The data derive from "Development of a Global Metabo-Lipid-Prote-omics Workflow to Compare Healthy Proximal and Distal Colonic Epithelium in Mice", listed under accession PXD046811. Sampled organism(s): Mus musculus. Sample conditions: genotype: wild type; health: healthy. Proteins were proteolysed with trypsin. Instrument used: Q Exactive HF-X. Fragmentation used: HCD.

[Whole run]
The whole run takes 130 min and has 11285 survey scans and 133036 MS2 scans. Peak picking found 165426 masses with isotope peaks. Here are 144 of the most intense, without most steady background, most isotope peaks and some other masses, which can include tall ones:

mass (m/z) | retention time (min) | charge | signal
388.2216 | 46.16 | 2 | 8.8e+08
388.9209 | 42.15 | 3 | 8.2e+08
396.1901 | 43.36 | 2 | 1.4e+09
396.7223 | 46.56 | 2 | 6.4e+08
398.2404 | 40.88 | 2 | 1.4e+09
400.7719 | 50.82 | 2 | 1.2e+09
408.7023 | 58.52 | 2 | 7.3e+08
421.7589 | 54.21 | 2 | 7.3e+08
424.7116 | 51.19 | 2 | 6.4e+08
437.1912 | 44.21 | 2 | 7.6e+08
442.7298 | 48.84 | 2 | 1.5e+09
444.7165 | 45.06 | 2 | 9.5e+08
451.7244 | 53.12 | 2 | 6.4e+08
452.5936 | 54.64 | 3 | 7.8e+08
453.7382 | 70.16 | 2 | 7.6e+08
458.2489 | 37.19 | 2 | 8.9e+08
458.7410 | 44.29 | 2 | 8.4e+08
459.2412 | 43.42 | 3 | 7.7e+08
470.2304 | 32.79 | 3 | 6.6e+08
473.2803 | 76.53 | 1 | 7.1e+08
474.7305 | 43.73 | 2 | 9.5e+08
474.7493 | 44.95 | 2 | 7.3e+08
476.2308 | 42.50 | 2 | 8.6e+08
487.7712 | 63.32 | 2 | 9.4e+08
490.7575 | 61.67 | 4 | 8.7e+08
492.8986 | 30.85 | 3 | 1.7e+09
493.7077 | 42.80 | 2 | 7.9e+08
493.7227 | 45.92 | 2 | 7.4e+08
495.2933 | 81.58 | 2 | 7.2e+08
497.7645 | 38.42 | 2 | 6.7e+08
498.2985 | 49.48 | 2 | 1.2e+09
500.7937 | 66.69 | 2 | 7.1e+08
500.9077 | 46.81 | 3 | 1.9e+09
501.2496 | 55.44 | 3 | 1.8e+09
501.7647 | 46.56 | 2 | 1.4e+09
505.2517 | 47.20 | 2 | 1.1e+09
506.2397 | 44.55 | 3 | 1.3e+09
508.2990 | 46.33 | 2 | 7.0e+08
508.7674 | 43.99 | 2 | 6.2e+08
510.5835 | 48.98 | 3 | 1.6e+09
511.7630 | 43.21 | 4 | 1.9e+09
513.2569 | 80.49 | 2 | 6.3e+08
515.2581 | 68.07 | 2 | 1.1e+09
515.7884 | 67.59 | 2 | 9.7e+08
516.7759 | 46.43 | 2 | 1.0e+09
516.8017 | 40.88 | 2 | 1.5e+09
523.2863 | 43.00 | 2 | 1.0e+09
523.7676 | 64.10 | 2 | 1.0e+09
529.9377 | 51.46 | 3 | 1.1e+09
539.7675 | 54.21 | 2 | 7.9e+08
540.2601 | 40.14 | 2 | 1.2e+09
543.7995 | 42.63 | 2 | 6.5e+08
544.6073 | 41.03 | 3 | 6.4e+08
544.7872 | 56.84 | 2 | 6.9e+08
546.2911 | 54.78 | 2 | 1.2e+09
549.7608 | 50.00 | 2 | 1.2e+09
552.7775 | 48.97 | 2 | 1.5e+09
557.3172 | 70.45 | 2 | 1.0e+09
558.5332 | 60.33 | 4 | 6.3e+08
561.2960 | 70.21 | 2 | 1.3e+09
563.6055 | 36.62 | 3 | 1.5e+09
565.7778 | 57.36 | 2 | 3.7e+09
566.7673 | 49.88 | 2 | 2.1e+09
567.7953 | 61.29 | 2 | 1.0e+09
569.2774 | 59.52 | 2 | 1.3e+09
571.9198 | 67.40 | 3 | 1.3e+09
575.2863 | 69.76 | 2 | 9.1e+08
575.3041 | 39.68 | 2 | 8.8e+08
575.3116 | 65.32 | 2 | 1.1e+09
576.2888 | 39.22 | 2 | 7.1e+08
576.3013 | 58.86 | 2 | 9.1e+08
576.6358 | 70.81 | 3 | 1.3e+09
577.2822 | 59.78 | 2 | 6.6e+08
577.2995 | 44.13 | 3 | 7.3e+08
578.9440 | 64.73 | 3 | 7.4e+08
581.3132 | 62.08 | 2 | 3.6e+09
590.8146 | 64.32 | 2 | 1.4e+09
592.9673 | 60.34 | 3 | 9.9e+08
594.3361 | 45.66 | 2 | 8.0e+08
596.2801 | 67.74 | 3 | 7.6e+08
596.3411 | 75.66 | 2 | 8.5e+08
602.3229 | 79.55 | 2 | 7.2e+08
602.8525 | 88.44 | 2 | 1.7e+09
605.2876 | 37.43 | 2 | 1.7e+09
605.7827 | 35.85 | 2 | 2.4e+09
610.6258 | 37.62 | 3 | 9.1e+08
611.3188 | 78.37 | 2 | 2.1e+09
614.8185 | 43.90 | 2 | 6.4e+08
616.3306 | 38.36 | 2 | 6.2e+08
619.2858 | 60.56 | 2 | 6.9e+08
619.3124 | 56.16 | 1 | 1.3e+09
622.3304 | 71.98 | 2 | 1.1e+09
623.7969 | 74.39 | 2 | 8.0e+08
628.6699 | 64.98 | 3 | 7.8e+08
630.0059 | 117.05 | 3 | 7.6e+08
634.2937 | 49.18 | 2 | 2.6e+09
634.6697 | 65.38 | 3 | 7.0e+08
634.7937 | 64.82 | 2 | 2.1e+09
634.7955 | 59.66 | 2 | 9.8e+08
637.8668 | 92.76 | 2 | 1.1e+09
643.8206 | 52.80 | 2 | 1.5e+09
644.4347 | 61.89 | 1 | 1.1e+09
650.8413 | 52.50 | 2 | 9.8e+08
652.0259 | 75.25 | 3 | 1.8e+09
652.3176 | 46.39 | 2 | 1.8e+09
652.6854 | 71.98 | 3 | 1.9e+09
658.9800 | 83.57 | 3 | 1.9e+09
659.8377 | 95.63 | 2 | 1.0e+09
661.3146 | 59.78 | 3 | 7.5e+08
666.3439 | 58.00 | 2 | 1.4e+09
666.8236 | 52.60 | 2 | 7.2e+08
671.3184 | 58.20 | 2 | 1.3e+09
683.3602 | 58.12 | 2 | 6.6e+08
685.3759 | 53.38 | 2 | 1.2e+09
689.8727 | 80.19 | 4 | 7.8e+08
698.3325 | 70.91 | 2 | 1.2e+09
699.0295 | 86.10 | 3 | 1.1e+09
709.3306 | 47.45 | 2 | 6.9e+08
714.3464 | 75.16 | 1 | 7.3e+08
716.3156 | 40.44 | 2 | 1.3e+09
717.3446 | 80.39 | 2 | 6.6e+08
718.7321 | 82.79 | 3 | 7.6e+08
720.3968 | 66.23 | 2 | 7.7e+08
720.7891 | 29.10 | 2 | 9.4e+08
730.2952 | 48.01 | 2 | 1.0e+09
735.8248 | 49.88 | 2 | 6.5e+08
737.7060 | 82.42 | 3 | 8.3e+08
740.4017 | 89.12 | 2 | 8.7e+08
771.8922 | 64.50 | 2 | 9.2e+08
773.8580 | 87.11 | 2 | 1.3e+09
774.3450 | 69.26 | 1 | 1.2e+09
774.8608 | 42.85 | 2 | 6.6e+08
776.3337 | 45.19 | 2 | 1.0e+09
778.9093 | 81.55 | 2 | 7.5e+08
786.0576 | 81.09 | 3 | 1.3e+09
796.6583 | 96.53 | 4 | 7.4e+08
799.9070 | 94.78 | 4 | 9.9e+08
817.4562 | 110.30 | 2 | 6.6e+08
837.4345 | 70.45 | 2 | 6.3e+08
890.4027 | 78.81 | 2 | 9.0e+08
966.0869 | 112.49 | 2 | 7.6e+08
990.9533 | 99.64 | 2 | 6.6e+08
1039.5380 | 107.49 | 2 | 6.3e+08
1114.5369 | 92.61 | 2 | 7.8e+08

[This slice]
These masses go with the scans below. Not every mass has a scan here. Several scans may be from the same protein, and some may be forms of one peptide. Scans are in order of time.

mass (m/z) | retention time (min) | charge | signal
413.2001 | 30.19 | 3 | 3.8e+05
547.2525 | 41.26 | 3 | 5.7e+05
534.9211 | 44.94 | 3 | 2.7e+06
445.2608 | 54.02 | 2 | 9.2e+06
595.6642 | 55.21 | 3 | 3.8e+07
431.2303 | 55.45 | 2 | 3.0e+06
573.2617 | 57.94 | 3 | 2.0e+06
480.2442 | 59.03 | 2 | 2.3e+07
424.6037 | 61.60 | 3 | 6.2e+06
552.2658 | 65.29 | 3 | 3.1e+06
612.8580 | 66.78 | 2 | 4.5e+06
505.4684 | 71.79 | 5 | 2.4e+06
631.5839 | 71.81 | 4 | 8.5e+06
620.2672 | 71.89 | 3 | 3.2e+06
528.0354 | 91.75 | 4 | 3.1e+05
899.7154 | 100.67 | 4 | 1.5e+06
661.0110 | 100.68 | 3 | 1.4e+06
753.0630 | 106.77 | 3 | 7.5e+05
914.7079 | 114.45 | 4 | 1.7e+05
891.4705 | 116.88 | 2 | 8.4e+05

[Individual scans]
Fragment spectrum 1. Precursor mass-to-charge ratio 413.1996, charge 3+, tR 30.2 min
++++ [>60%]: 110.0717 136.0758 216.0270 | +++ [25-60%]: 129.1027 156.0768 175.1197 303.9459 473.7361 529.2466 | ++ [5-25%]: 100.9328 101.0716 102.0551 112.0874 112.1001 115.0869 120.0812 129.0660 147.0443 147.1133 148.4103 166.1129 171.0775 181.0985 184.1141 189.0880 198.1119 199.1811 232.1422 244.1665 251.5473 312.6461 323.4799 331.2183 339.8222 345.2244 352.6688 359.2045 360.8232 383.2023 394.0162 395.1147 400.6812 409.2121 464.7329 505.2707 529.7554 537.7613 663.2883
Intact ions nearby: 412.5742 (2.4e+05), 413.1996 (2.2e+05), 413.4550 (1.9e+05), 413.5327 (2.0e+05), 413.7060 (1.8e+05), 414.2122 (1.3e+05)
Proposed peptides:
1. YQEIEEDRR (confidence 99%)
Ions assigned:
y1+ +R 175.1197
y2+ +R 331.2183
y2++ 166.1129
y5++ +EED 352.6688
y6++ +I 409.2121
y7++ +E 473.7361
y8++ +Q 537.7613
b5+ 663.2883
y7-H2O++ 464.7329
y8-NH3++ 529.2466
imm. Q 101.0716
imm. E 102.0551
imm. R-NH3 112.0874
imm. Y 136.0758

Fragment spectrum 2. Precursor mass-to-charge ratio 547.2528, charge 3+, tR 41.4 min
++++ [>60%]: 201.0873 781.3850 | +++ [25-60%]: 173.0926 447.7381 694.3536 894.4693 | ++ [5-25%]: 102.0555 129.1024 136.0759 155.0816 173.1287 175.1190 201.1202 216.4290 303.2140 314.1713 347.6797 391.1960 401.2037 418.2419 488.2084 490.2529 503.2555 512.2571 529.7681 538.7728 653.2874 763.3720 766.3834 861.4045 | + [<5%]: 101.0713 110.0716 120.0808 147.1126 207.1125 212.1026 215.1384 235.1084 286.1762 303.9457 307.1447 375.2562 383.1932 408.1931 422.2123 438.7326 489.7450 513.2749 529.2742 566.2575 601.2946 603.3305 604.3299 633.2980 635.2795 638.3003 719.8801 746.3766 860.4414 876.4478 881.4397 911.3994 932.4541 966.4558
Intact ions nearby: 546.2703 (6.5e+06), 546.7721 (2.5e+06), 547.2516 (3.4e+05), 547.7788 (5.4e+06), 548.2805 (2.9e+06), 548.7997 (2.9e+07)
Proposed peptides:
1. SREDIQGSEMVTC(+57.02)K (confidence 90%)
Ions assigned:
y1+ +K 147.1126
y2+ +C(+57.02) 307.1447
y3+ +T 408.1931
y5+ +MV 638.3003
y8+ +GSE 911.3994
b4+ 488.2084
b5+ +I 601.2946
y1-H2O+ 129.1024
imm. Q 101.0713
imm. E 102.0555

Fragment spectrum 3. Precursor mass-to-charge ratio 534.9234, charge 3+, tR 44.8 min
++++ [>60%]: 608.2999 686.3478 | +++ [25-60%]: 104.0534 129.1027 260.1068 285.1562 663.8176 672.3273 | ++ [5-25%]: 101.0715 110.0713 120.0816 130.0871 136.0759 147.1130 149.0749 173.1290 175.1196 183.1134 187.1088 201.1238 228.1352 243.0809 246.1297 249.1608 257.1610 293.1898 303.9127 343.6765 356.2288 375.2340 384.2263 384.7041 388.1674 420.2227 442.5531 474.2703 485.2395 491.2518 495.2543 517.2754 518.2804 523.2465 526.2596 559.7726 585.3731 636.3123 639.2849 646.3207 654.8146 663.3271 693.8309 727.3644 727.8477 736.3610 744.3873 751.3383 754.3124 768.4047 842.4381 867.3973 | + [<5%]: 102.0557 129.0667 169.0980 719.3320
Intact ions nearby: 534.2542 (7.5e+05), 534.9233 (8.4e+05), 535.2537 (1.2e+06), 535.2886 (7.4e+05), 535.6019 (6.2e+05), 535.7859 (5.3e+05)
Proposed peptides:
1. MQQPEQALADC(+57.02)RR (confidence 99%)
Ions assigned:
y1+ +R 175.1196
y3+ +C(+57.02)R 491.2518
y3++ 246.1297
y8++ 495.2543
y9++ +E 559.7726
y10++ +P 608.2999
y11++ +Q 672.3273
y12++ +Q 736.3610
b2+ +MQ 260.1068
b3+ +Q 388.1674
y11-H2O++ 663.3271
y11-NH3++ 663.8176
y12-NH3++ 727.8477
b2-NH3+ 243.0809
int QALA 384.2263
imm. Q 101.0715
imm. E 102.0557
imm. M 104.0534

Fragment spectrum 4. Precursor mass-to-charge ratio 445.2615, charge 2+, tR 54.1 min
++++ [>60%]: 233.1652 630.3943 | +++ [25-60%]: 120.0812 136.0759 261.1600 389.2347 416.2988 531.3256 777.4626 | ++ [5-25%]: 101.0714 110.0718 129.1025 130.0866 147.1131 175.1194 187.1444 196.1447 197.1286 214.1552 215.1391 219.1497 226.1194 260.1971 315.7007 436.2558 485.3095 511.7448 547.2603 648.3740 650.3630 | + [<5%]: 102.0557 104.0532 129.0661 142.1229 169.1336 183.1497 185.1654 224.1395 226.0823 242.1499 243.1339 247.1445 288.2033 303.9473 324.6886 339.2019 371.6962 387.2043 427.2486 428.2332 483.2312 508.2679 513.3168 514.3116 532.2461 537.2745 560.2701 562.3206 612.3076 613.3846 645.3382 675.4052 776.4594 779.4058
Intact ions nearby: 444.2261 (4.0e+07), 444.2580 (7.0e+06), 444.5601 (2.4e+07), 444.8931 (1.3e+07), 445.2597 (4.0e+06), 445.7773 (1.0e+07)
Proposed peptides:
1. QIYPQLK (confidence 98%)
Ions assigned:
y1+ +K 147.1131
y2+ +L 260.1971
y4+ +PQ 485.3095
y5+ +Y 648.3740
y5++ 324.6886
b2+ +QI 242.1499
y1-H2O+ 129.1025
y1-NH3+ 130.0866
b2-H2O+ 224.1395
b3-H2O+ 387.2043
a1+ 101.0714
a2+ 214.1552
p-H2O++ 436.2558
imm. Y 136.0759
Probably co-isolated: LFVDKIR [z=2] - y1+ 175.1194, b2+ 261.1600, y2+ 288.2033, y3+ 416.2988, y4+ 531.3256, y5+ 630.3943, y6+ 777.4626

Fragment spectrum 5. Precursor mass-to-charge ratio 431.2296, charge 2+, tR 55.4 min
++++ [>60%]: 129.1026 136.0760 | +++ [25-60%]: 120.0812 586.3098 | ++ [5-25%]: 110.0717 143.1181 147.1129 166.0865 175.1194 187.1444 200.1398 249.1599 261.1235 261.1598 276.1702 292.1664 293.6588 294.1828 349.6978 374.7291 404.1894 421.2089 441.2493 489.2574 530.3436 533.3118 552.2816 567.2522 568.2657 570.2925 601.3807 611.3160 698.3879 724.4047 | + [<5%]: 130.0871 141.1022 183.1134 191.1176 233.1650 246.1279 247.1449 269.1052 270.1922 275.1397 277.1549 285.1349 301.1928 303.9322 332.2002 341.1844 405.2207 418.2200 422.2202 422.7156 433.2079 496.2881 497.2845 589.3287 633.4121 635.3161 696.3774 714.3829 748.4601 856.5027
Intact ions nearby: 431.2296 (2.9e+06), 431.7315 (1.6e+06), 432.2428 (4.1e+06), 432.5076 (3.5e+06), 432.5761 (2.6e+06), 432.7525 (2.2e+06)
Proposed peptides: none found

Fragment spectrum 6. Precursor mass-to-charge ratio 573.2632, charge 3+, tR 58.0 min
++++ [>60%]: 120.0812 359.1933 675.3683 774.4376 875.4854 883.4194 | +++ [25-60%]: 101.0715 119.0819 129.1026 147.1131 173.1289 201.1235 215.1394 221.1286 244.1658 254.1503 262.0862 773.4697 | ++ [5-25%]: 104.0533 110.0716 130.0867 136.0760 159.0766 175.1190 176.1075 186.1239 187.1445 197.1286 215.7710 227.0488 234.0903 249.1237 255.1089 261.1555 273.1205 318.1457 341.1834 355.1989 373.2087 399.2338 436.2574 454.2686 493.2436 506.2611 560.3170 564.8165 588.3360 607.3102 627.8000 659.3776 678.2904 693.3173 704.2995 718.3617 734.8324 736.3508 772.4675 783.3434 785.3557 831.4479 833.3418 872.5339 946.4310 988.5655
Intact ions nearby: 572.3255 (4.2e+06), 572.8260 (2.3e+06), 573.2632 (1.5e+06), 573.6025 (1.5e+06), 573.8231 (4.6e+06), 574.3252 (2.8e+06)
Proposed peptides:
1. FTIGKEC(+57.02)EMQTMGGK at M+1 (confidence 85%)
Ions assigned:
y1+ +K 147.1131
y3+ +GG 261.1555
y5+ +TM 493.2436
y12++ 678.2904
y13++ +I 734.8324
y14++ +T 785.3557
b2+ +FT 249.1237
y1-H2O+ 129.1026
y1-NH3+ 130.0867
y2-H2O+ 186.1239
a2+ 221.1286
imm. Q 101.0715
imm. M 104.0533
imm. F 120.0812

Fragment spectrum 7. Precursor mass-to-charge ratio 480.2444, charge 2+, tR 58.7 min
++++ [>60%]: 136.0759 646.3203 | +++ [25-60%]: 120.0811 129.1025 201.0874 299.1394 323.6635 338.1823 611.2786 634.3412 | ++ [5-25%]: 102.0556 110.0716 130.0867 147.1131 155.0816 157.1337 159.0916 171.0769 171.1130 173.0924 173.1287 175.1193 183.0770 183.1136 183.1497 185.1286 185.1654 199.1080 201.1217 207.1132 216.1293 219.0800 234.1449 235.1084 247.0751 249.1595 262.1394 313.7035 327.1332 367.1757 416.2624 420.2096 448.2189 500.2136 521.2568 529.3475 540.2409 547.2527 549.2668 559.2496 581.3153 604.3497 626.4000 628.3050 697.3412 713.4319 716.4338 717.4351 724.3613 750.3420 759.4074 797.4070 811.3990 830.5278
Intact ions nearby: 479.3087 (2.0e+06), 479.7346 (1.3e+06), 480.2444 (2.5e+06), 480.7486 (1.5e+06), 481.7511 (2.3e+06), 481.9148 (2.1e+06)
Proposed peptides:
1. EALPTWDK (confidence 99%)
Ions assigned:
y1+ +K 147.1131
y2+ +D 262.1394
y3+ +W 448.2189
y4+ +T 549.2668
y5+ +P 646.3203
y5++ 323.6635
y6+ +L 759.4074
b2+ +EA 201.0874
y1-H2O+ 129.1025
y1-NH3+ 130.0867
y5-H2O+ 628.3050
b2-H2O+ 183.0770
a1+ 102.0556
a2+ 173.0924
int PTWD 500.2136
imm. W 159.0916
Probably co-isolated: FSIASDYR [z=2] - y1+ 175.1193, b2+ 235.1084, y2+ 338.1823, y4+ 540.2409, y5+ 611.2786, y6+ 724.3613, y7+ 811.3990

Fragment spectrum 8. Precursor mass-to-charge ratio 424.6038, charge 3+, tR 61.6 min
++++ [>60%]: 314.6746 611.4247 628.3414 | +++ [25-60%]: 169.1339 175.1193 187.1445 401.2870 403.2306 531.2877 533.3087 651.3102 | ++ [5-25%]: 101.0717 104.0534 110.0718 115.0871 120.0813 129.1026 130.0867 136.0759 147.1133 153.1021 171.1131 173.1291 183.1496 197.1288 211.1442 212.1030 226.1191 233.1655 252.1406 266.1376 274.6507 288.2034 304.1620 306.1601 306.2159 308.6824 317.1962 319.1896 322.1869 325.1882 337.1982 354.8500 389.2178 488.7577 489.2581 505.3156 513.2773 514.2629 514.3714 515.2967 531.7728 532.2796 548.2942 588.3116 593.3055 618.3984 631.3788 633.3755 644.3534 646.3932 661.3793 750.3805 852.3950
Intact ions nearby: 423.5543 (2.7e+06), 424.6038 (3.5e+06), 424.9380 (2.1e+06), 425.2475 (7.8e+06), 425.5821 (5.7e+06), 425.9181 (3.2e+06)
Proposed peptides:
1. KAHPNLPILIR (confidence 99%)
Ions assigned:
y1+ +R 175.1193
y2+ +I 288.2034
y3+ +L 401.2870
y4+ +I 514.3714
y5+ +P 611.4247
y5++ 306.2159
b3+ +KAH 337.1982
b5+ +PN 548.2942
b5++ 274.6507
b6+ +L 661.3793
b3-H2O+ 319.1896
b5-NH3++ 266.1376
b6-NH3+ 644.3534
b6-H2O++ 322.1869
int PNL 325.1882
imm. H 110.0718
Probably co-isolated: KVFASLPQVER [z=3] - y2+ 304.1620, y3+ 403.2306, y4+ 531.2877, b5+ 533.3087, y5+ 628.3414, b6+ 646.3932

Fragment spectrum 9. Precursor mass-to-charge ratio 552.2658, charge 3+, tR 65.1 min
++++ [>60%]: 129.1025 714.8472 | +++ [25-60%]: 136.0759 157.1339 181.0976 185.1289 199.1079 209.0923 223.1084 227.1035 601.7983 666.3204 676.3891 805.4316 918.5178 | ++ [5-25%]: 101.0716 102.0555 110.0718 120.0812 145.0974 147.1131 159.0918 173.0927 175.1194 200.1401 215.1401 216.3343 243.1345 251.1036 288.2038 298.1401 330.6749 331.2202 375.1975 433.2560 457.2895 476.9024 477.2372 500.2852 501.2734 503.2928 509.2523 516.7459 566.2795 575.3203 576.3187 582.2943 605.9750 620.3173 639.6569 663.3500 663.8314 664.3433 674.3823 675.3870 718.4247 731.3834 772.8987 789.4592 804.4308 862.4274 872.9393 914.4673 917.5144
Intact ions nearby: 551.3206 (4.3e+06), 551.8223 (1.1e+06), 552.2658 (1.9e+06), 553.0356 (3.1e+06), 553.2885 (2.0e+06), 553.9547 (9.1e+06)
Proposed peptides:
1. EPPEAVWADDVDRR (confidence 99%)
Ions assigned:
y1+ +R 175.1194
y2+ +R 331.2202
y5++ +DVD 330.6749
y8++ +WAD 516.7459
y9++ +V 566.2795
y10++ +A 601.7983
y11++ +E 666.3204
y12++ +P 714.8472
y12+++ 476.9024
y13+++ +P 509.2523
b2+ +EP 227.1035
b2-H2O+ 209.0923
a1+ 102.0555
a2+ 199.1079
int PEA 298.1401
imm. W 159.0918
y12+++ isotope 477.2372

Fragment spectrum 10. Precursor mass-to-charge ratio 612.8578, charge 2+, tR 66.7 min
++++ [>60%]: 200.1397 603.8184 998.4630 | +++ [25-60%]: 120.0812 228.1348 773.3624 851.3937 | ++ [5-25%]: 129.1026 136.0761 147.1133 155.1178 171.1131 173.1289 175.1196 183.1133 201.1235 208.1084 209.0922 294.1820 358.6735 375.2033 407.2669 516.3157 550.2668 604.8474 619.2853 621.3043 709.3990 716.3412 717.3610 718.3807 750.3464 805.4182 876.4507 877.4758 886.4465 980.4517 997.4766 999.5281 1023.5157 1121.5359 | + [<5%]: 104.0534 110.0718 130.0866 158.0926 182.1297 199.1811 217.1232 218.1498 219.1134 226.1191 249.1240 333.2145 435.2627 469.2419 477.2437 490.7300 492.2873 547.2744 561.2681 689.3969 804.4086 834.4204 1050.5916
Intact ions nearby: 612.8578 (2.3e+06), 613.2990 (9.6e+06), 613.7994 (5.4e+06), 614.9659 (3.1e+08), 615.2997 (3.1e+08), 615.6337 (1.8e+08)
Proposed peptides:
1. RLGLPGDVIER (confidence 60%)
Ions assigned:
y1+ +R 175.1196
y4+ +VIE 516.3157
b7+ 709.3990
b10+ +VIE 1050.5916
y1-NH3+ 158.0926
Probably co-isolated: NLFTEAGC(+57.02)SVK [z=2] - y1+ 147.1133, b2+ 228.1348, y3+ 333.2145, b3+ 375.2033, y5+ 550.2668, y6+ 621.3043, y7+ 750.3464, y8+ 851.3937, y9+ 998.4630

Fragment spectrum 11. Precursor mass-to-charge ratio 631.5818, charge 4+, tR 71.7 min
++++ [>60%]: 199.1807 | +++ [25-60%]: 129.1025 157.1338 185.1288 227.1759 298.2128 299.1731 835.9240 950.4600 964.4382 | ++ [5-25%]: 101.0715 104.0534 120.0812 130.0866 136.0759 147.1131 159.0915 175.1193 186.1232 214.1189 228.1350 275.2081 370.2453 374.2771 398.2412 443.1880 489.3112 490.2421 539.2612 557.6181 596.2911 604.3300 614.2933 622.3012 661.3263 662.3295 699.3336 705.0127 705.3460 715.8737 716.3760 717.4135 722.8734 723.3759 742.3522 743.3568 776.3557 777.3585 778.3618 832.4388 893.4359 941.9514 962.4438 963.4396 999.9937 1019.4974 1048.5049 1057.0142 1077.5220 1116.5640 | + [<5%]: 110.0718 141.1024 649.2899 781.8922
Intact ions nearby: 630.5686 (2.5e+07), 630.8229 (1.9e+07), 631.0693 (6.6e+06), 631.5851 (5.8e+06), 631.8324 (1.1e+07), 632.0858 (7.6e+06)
Proposed peptides:
1. IIAINVNDPEAEKFHDIDDVKK (confidence 99%)
Ions assigned:
y1+ +K 147.1131
y2+ +K 275.2081
y3+ +V 374.2771
y5+ +DD 604.3300
y6+ +I 717.4135
y7+ +D 832.4388
y9+ +FH 1116.5640
y12++ +AEK 722.8734
y14++ +PE 835.9240
y14+++ 557.6181
y15++ +D 893.4359
y16++ +N 950.4600
y17++ +V 999.9937
y18++ +N 1057.0142
y18+++ 705.0127
b2+ +II 227.1759
b3+ +A 298.2128
y1-H2O+ 129.1025
y1-NH3+ 130.0866
y16-NH3++ 941.9514
y18-NH3++ 1048.5049
a2+ 199.1807
int IA-CO 157.1338
int IA 185.1288
int NV-CO 186.1232
int NV 214.1189
int IN 228.1350
int AIN 299.1731
int AINV 398.2412
int NVND 443.1880
imm. H 110.0718
imm. F 120.0812
y18+++ isotope 705.3460
y12++ isotope 723.3759

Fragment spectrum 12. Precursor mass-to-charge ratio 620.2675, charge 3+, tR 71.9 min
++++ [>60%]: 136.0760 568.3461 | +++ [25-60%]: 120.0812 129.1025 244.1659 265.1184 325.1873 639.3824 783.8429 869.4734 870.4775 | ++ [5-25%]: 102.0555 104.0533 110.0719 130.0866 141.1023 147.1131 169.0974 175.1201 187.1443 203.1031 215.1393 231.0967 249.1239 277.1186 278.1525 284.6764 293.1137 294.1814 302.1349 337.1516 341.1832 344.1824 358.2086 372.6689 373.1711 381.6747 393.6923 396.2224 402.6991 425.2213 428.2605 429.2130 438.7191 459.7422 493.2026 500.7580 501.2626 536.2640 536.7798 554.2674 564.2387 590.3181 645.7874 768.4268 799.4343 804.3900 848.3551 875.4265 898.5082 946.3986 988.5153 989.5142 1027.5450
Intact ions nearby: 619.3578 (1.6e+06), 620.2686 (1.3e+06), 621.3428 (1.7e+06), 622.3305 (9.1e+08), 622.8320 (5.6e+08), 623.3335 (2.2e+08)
Proposed peptides:
1. YEFESEKNYDEFMK (confidence 99%)
Ions assigned:
y1+ +K 147.1131
y2+ +M 278.1525
y3+ +F 425.2213
y4+ +E 554.2674
y7+ +NYD 946.3986
y10++ +SEK 645.7874
y12++ +FE 783.8429
b2+ +YE 293.1137
y1-H2O+ 129.1025
y1-NH3+ 130.0866
a2+ 265.1184
imm. E 102.0555
imm. M 104.0533
imm. F 120.0812
imm. Y 136.0760

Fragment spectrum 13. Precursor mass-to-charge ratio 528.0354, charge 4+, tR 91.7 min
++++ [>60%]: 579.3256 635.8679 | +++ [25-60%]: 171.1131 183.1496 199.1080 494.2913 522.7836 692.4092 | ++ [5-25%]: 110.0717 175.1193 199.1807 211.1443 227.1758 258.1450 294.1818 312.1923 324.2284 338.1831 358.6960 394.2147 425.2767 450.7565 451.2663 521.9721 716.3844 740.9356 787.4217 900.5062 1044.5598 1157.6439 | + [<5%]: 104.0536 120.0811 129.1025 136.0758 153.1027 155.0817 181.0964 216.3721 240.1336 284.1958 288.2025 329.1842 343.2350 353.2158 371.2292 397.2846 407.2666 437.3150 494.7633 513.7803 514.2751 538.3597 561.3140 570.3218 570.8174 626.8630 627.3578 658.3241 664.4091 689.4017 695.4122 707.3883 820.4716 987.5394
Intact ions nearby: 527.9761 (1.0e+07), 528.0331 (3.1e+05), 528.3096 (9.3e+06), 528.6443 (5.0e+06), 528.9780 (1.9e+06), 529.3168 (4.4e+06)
Proposed peptides: no peptide assigned
Some peaks fit a peptide that may have been co-isolated: TPILLGSLAHQIYR [z=3] - y1+ 175.1193, b2+ 199.1080, b3+ 312.1923, y2+ 338.1831, b4+ 425.2767, y3+ 451.2663, b5+ 538.3597, y4+ 579.3256, y5+ 716.3844, y6+ 787.4217, y7+ 900.5062, y8+ 987.5394, y9+ 1044.5598, y10+ 1157.6439

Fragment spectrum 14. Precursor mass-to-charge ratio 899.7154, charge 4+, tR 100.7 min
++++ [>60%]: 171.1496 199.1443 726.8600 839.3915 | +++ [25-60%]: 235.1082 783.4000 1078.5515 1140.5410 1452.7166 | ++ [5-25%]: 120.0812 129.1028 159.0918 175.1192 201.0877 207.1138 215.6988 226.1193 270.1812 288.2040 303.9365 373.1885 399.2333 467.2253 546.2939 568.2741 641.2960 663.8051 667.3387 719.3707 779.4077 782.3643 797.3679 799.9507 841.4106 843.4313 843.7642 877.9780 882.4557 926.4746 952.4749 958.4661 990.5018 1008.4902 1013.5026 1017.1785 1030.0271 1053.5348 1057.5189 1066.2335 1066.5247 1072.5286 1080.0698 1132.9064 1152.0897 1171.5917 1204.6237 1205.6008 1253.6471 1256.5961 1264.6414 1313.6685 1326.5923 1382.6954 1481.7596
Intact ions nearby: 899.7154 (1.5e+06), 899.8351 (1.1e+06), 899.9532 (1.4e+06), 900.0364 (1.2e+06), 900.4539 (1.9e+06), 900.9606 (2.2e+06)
Proposed peptides:
1. VVAEFPNYHQTSEVVGDKLVEISTIGDVTYER at M+1 (confidence 90%)
Ions assigned:
y1+ +R 175.1192
y3+ +YE 467.2253
y4+ +T 568.2741
y5+ +V 667.3387
y6+ +D 782.3643
y7+ +G 839.3915
y8+ +I 952.4749
y9+ +T 1053.5348
y10+ +S 1140.5410
y11+ +I 1253.6471
y12+ +E 1382.6954
y13+ +V 1481.7596
y22++ 1205.6008
y27+++ 1017.1785
y30+++ +AEF 1132.9064
b2+ +VV 199.1443
b3+ +A 270.1812
b5+ +EF 546.2939
b9+ 1057.5189
b21++ 1171.5917
b24-NH3++ 1313.6685
a2+ 171.1496
int AE 201.0877
imm. F 120.0812

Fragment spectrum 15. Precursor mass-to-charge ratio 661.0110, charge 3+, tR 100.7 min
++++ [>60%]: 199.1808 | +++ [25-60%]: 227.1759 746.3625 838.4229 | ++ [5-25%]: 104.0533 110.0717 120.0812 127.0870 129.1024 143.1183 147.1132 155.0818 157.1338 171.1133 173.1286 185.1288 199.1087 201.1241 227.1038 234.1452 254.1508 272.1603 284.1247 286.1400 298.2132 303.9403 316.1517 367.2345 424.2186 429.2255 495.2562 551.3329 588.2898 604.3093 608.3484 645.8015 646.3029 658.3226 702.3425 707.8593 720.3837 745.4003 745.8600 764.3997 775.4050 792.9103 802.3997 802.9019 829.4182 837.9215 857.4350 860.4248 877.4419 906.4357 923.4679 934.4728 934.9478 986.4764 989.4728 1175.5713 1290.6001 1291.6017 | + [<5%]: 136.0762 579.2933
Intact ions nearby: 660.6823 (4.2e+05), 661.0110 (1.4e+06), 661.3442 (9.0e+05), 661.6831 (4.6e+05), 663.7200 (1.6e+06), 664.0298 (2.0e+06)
Proposed peptides:
1. IGPEGLVTEVEHGGFLGNR (confidence 99%)
Ions assigned:
y7+ 720.3837
y8+ +H 857.4350
y8++ 429.2255
y9+ +E 986.4764
y12++ +TEV 658.3226
y13++ +V 707.8593
y14++ +L 764.3997
y15++ +G 792.9103
y17+++ +PE 604.3093
y18++ +G 934.4728
b2+ +IG 171.1133
b17-H2O++ 837.9215
a2+ 143.1183
int GPE 284.1247
imm. H 110.0717
imm. F 120.0812
b17-H2O++ isotope 838.4229

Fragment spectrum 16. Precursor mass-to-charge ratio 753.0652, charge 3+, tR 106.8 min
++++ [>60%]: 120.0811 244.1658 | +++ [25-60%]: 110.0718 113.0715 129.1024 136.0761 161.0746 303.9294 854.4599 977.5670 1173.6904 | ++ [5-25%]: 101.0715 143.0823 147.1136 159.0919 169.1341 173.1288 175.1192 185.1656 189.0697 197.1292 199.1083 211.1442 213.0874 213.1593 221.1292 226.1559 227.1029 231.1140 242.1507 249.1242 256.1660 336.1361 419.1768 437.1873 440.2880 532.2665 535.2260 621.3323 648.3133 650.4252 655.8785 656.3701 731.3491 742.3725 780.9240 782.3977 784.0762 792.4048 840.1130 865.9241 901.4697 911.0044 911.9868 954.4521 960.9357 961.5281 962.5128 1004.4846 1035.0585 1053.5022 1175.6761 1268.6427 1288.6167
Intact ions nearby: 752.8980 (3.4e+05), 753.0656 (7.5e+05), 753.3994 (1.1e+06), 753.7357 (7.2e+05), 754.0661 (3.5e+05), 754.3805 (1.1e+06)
Proposed peptides:
1. GMFTLFSYHPVPTEPLPVPK (confidence 99%)
Ions assigned:
y1+ +K 147.1136
y2+ +P 244.1658
y4+ +PV 440.2880
y6+ +PL 650.4252
y9+ +PTE 977.5670
y11+ +PV 1173.6904
y12++ +H 655.8785
y14++ +SY 780.9240
y15++ +F 854.4599
y16++ +L 911.0044
y17++ +T 961.5281
y18++ +F 1035.0585
b2+ +GM 189.0697
b3+ +F 336.1361
b4+ +T 437.1873
y1-H2O+ 129.1024
y2-H2O+ 226.1559
b4-H2O+ 419.1768
a2+ 161.0746
int PV-CO 169.1341
int PV 197.1292
int PT 199.1083
int PL 211.1442
int FT-CO 221.1292
int EP 227.1029
int FT-H2O 231.1140
int FT 249.1242
imm. H 110.0718
imm. F 120.0811
imm. Y 136.0761

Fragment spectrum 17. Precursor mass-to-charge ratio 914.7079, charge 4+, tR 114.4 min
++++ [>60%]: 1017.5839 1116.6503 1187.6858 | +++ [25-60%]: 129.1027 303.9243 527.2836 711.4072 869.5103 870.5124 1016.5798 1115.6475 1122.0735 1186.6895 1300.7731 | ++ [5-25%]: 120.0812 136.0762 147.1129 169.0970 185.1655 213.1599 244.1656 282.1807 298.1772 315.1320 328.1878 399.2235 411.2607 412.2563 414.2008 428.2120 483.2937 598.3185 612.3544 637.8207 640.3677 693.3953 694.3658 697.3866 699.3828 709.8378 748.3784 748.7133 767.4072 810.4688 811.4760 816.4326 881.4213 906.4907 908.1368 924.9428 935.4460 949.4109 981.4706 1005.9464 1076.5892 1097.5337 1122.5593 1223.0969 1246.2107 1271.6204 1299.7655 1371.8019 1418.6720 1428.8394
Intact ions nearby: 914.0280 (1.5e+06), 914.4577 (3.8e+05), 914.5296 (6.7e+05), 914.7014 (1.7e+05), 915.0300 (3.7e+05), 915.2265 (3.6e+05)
Proposed peptides:
1. AFKPETISSFTSDPALLSFAEYFC(+57.02)KPTVSMGPK at M+2 (confidence 90%)
Ions assigned:
y1+ +K 147.1129
y2+ +P 244.1656
y8+ 816.4326
y15++ 881.4213
y16++ +S 924.9428
y17++ +L 981.4706
y20++ +PAL 1122.0735
y20+++ 748.3784
y22++ +SD 1223.0969
y1-H2O+ 129.1027
imm. F 120.0812
imm. Y 136.0762
y20+++ isotope 748.7133

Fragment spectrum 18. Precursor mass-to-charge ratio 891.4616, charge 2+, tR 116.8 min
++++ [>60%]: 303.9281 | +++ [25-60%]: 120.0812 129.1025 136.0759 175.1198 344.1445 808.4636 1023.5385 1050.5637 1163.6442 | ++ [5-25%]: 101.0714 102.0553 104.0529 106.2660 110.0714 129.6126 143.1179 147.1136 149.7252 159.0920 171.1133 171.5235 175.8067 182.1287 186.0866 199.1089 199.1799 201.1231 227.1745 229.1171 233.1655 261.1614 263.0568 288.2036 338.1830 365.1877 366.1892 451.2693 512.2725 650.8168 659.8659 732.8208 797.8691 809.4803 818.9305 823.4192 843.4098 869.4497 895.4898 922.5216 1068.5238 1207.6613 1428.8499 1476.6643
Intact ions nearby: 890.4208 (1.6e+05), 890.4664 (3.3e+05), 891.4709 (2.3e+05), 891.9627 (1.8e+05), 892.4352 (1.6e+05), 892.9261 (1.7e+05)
Proposed peptides:
1. DLDFQLQNPFLLYR (confidence 90%)
Ions assigned:
y1+ +R 175.1198
y2+ +Y 338.1830
y3+ +L 451.2693
y6+ +PFL 808.4636
y7+ +N 922.5216
y8+ +Q 1050.5637
y9+ +L 1163.6442
b2+ +DL 229.1171
b3+ +D 344.1445
a2+ 201.1231
imm. Q 101.0714
imm. F 120.0812
imm. Y 136.0759

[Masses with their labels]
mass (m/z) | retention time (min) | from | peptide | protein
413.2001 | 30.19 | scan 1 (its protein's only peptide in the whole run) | YQEIEEDRR | Ccdc9b (rests on one peptide)
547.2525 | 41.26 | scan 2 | SREDIQGSEMVTC(+57.02)K | Gan
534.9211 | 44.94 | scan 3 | MQQPEQALADC(+57.02)RR | Stub1
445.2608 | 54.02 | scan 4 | QIYPQLK | Hibch
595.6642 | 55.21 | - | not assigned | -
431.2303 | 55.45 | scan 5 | not assigned | -
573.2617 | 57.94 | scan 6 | FTIGKEC(+57.02)EMQTMGGK at M+1 | Fabp6
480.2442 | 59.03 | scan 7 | EALPTWDK | Cops4
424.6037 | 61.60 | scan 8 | KAHPNLPILIR | Ndufa2
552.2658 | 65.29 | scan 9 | EPPEAVWADDVDRR | Pklr
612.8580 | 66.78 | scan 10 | RLGLPGDVIER (uncertain) | Fabp6, if the peptide is right
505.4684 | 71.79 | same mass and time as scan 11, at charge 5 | IIAINVNDPEAEKFHDIDDVKK | Ppa2
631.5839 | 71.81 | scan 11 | IIAINVNDPEAEKFHDIDDVKK | Ppa2
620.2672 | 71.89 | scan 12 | YEFESEKNYDEFMK | Fabp6
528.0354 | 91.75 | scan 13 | not assigned | -
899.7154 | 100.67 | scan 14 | VVAEFPNYHQTSEVVGDKLVEISTIGDVTYER at M+1 | Fabp6
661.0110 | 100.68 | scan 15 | IGPEGLVTEVEHGGFLGNR | Pklr
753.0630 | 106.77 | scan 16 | GMFTLFSYHPVPTEPLPVPK | Anapc1
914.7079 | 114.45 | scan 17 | AFKPETISSFTSDPALLSFAEYFC(+57.02)KPTVSMGPK at M+2 | Anapc1
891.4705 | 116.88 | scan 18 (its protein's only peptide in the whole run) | DLDFQLQNPFLLYR | Dcp1b (rests on one peptide)

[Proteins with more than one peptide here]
- Scans 6, 12 and 14: 3 peptides of Gastrotropin (Fabp6, P51162). These scans cover residues 7-20, 64-78 and 91-122 of its 128 residues. Scan 10 may belong here too.
- Scans 9 and 15: 2 peptides of Pyruvate kinase PKLR (Pklr, P53657). These scans cover residues 231-249 and 519-532 of its 574 residues.
- Scans 16 and 17: 2 peptides of Anaphase-promoting complex subunit 1 (Anapc1, P53995). These scans cover residues 1085-1104 and 1732-1764 of its 1944 residues.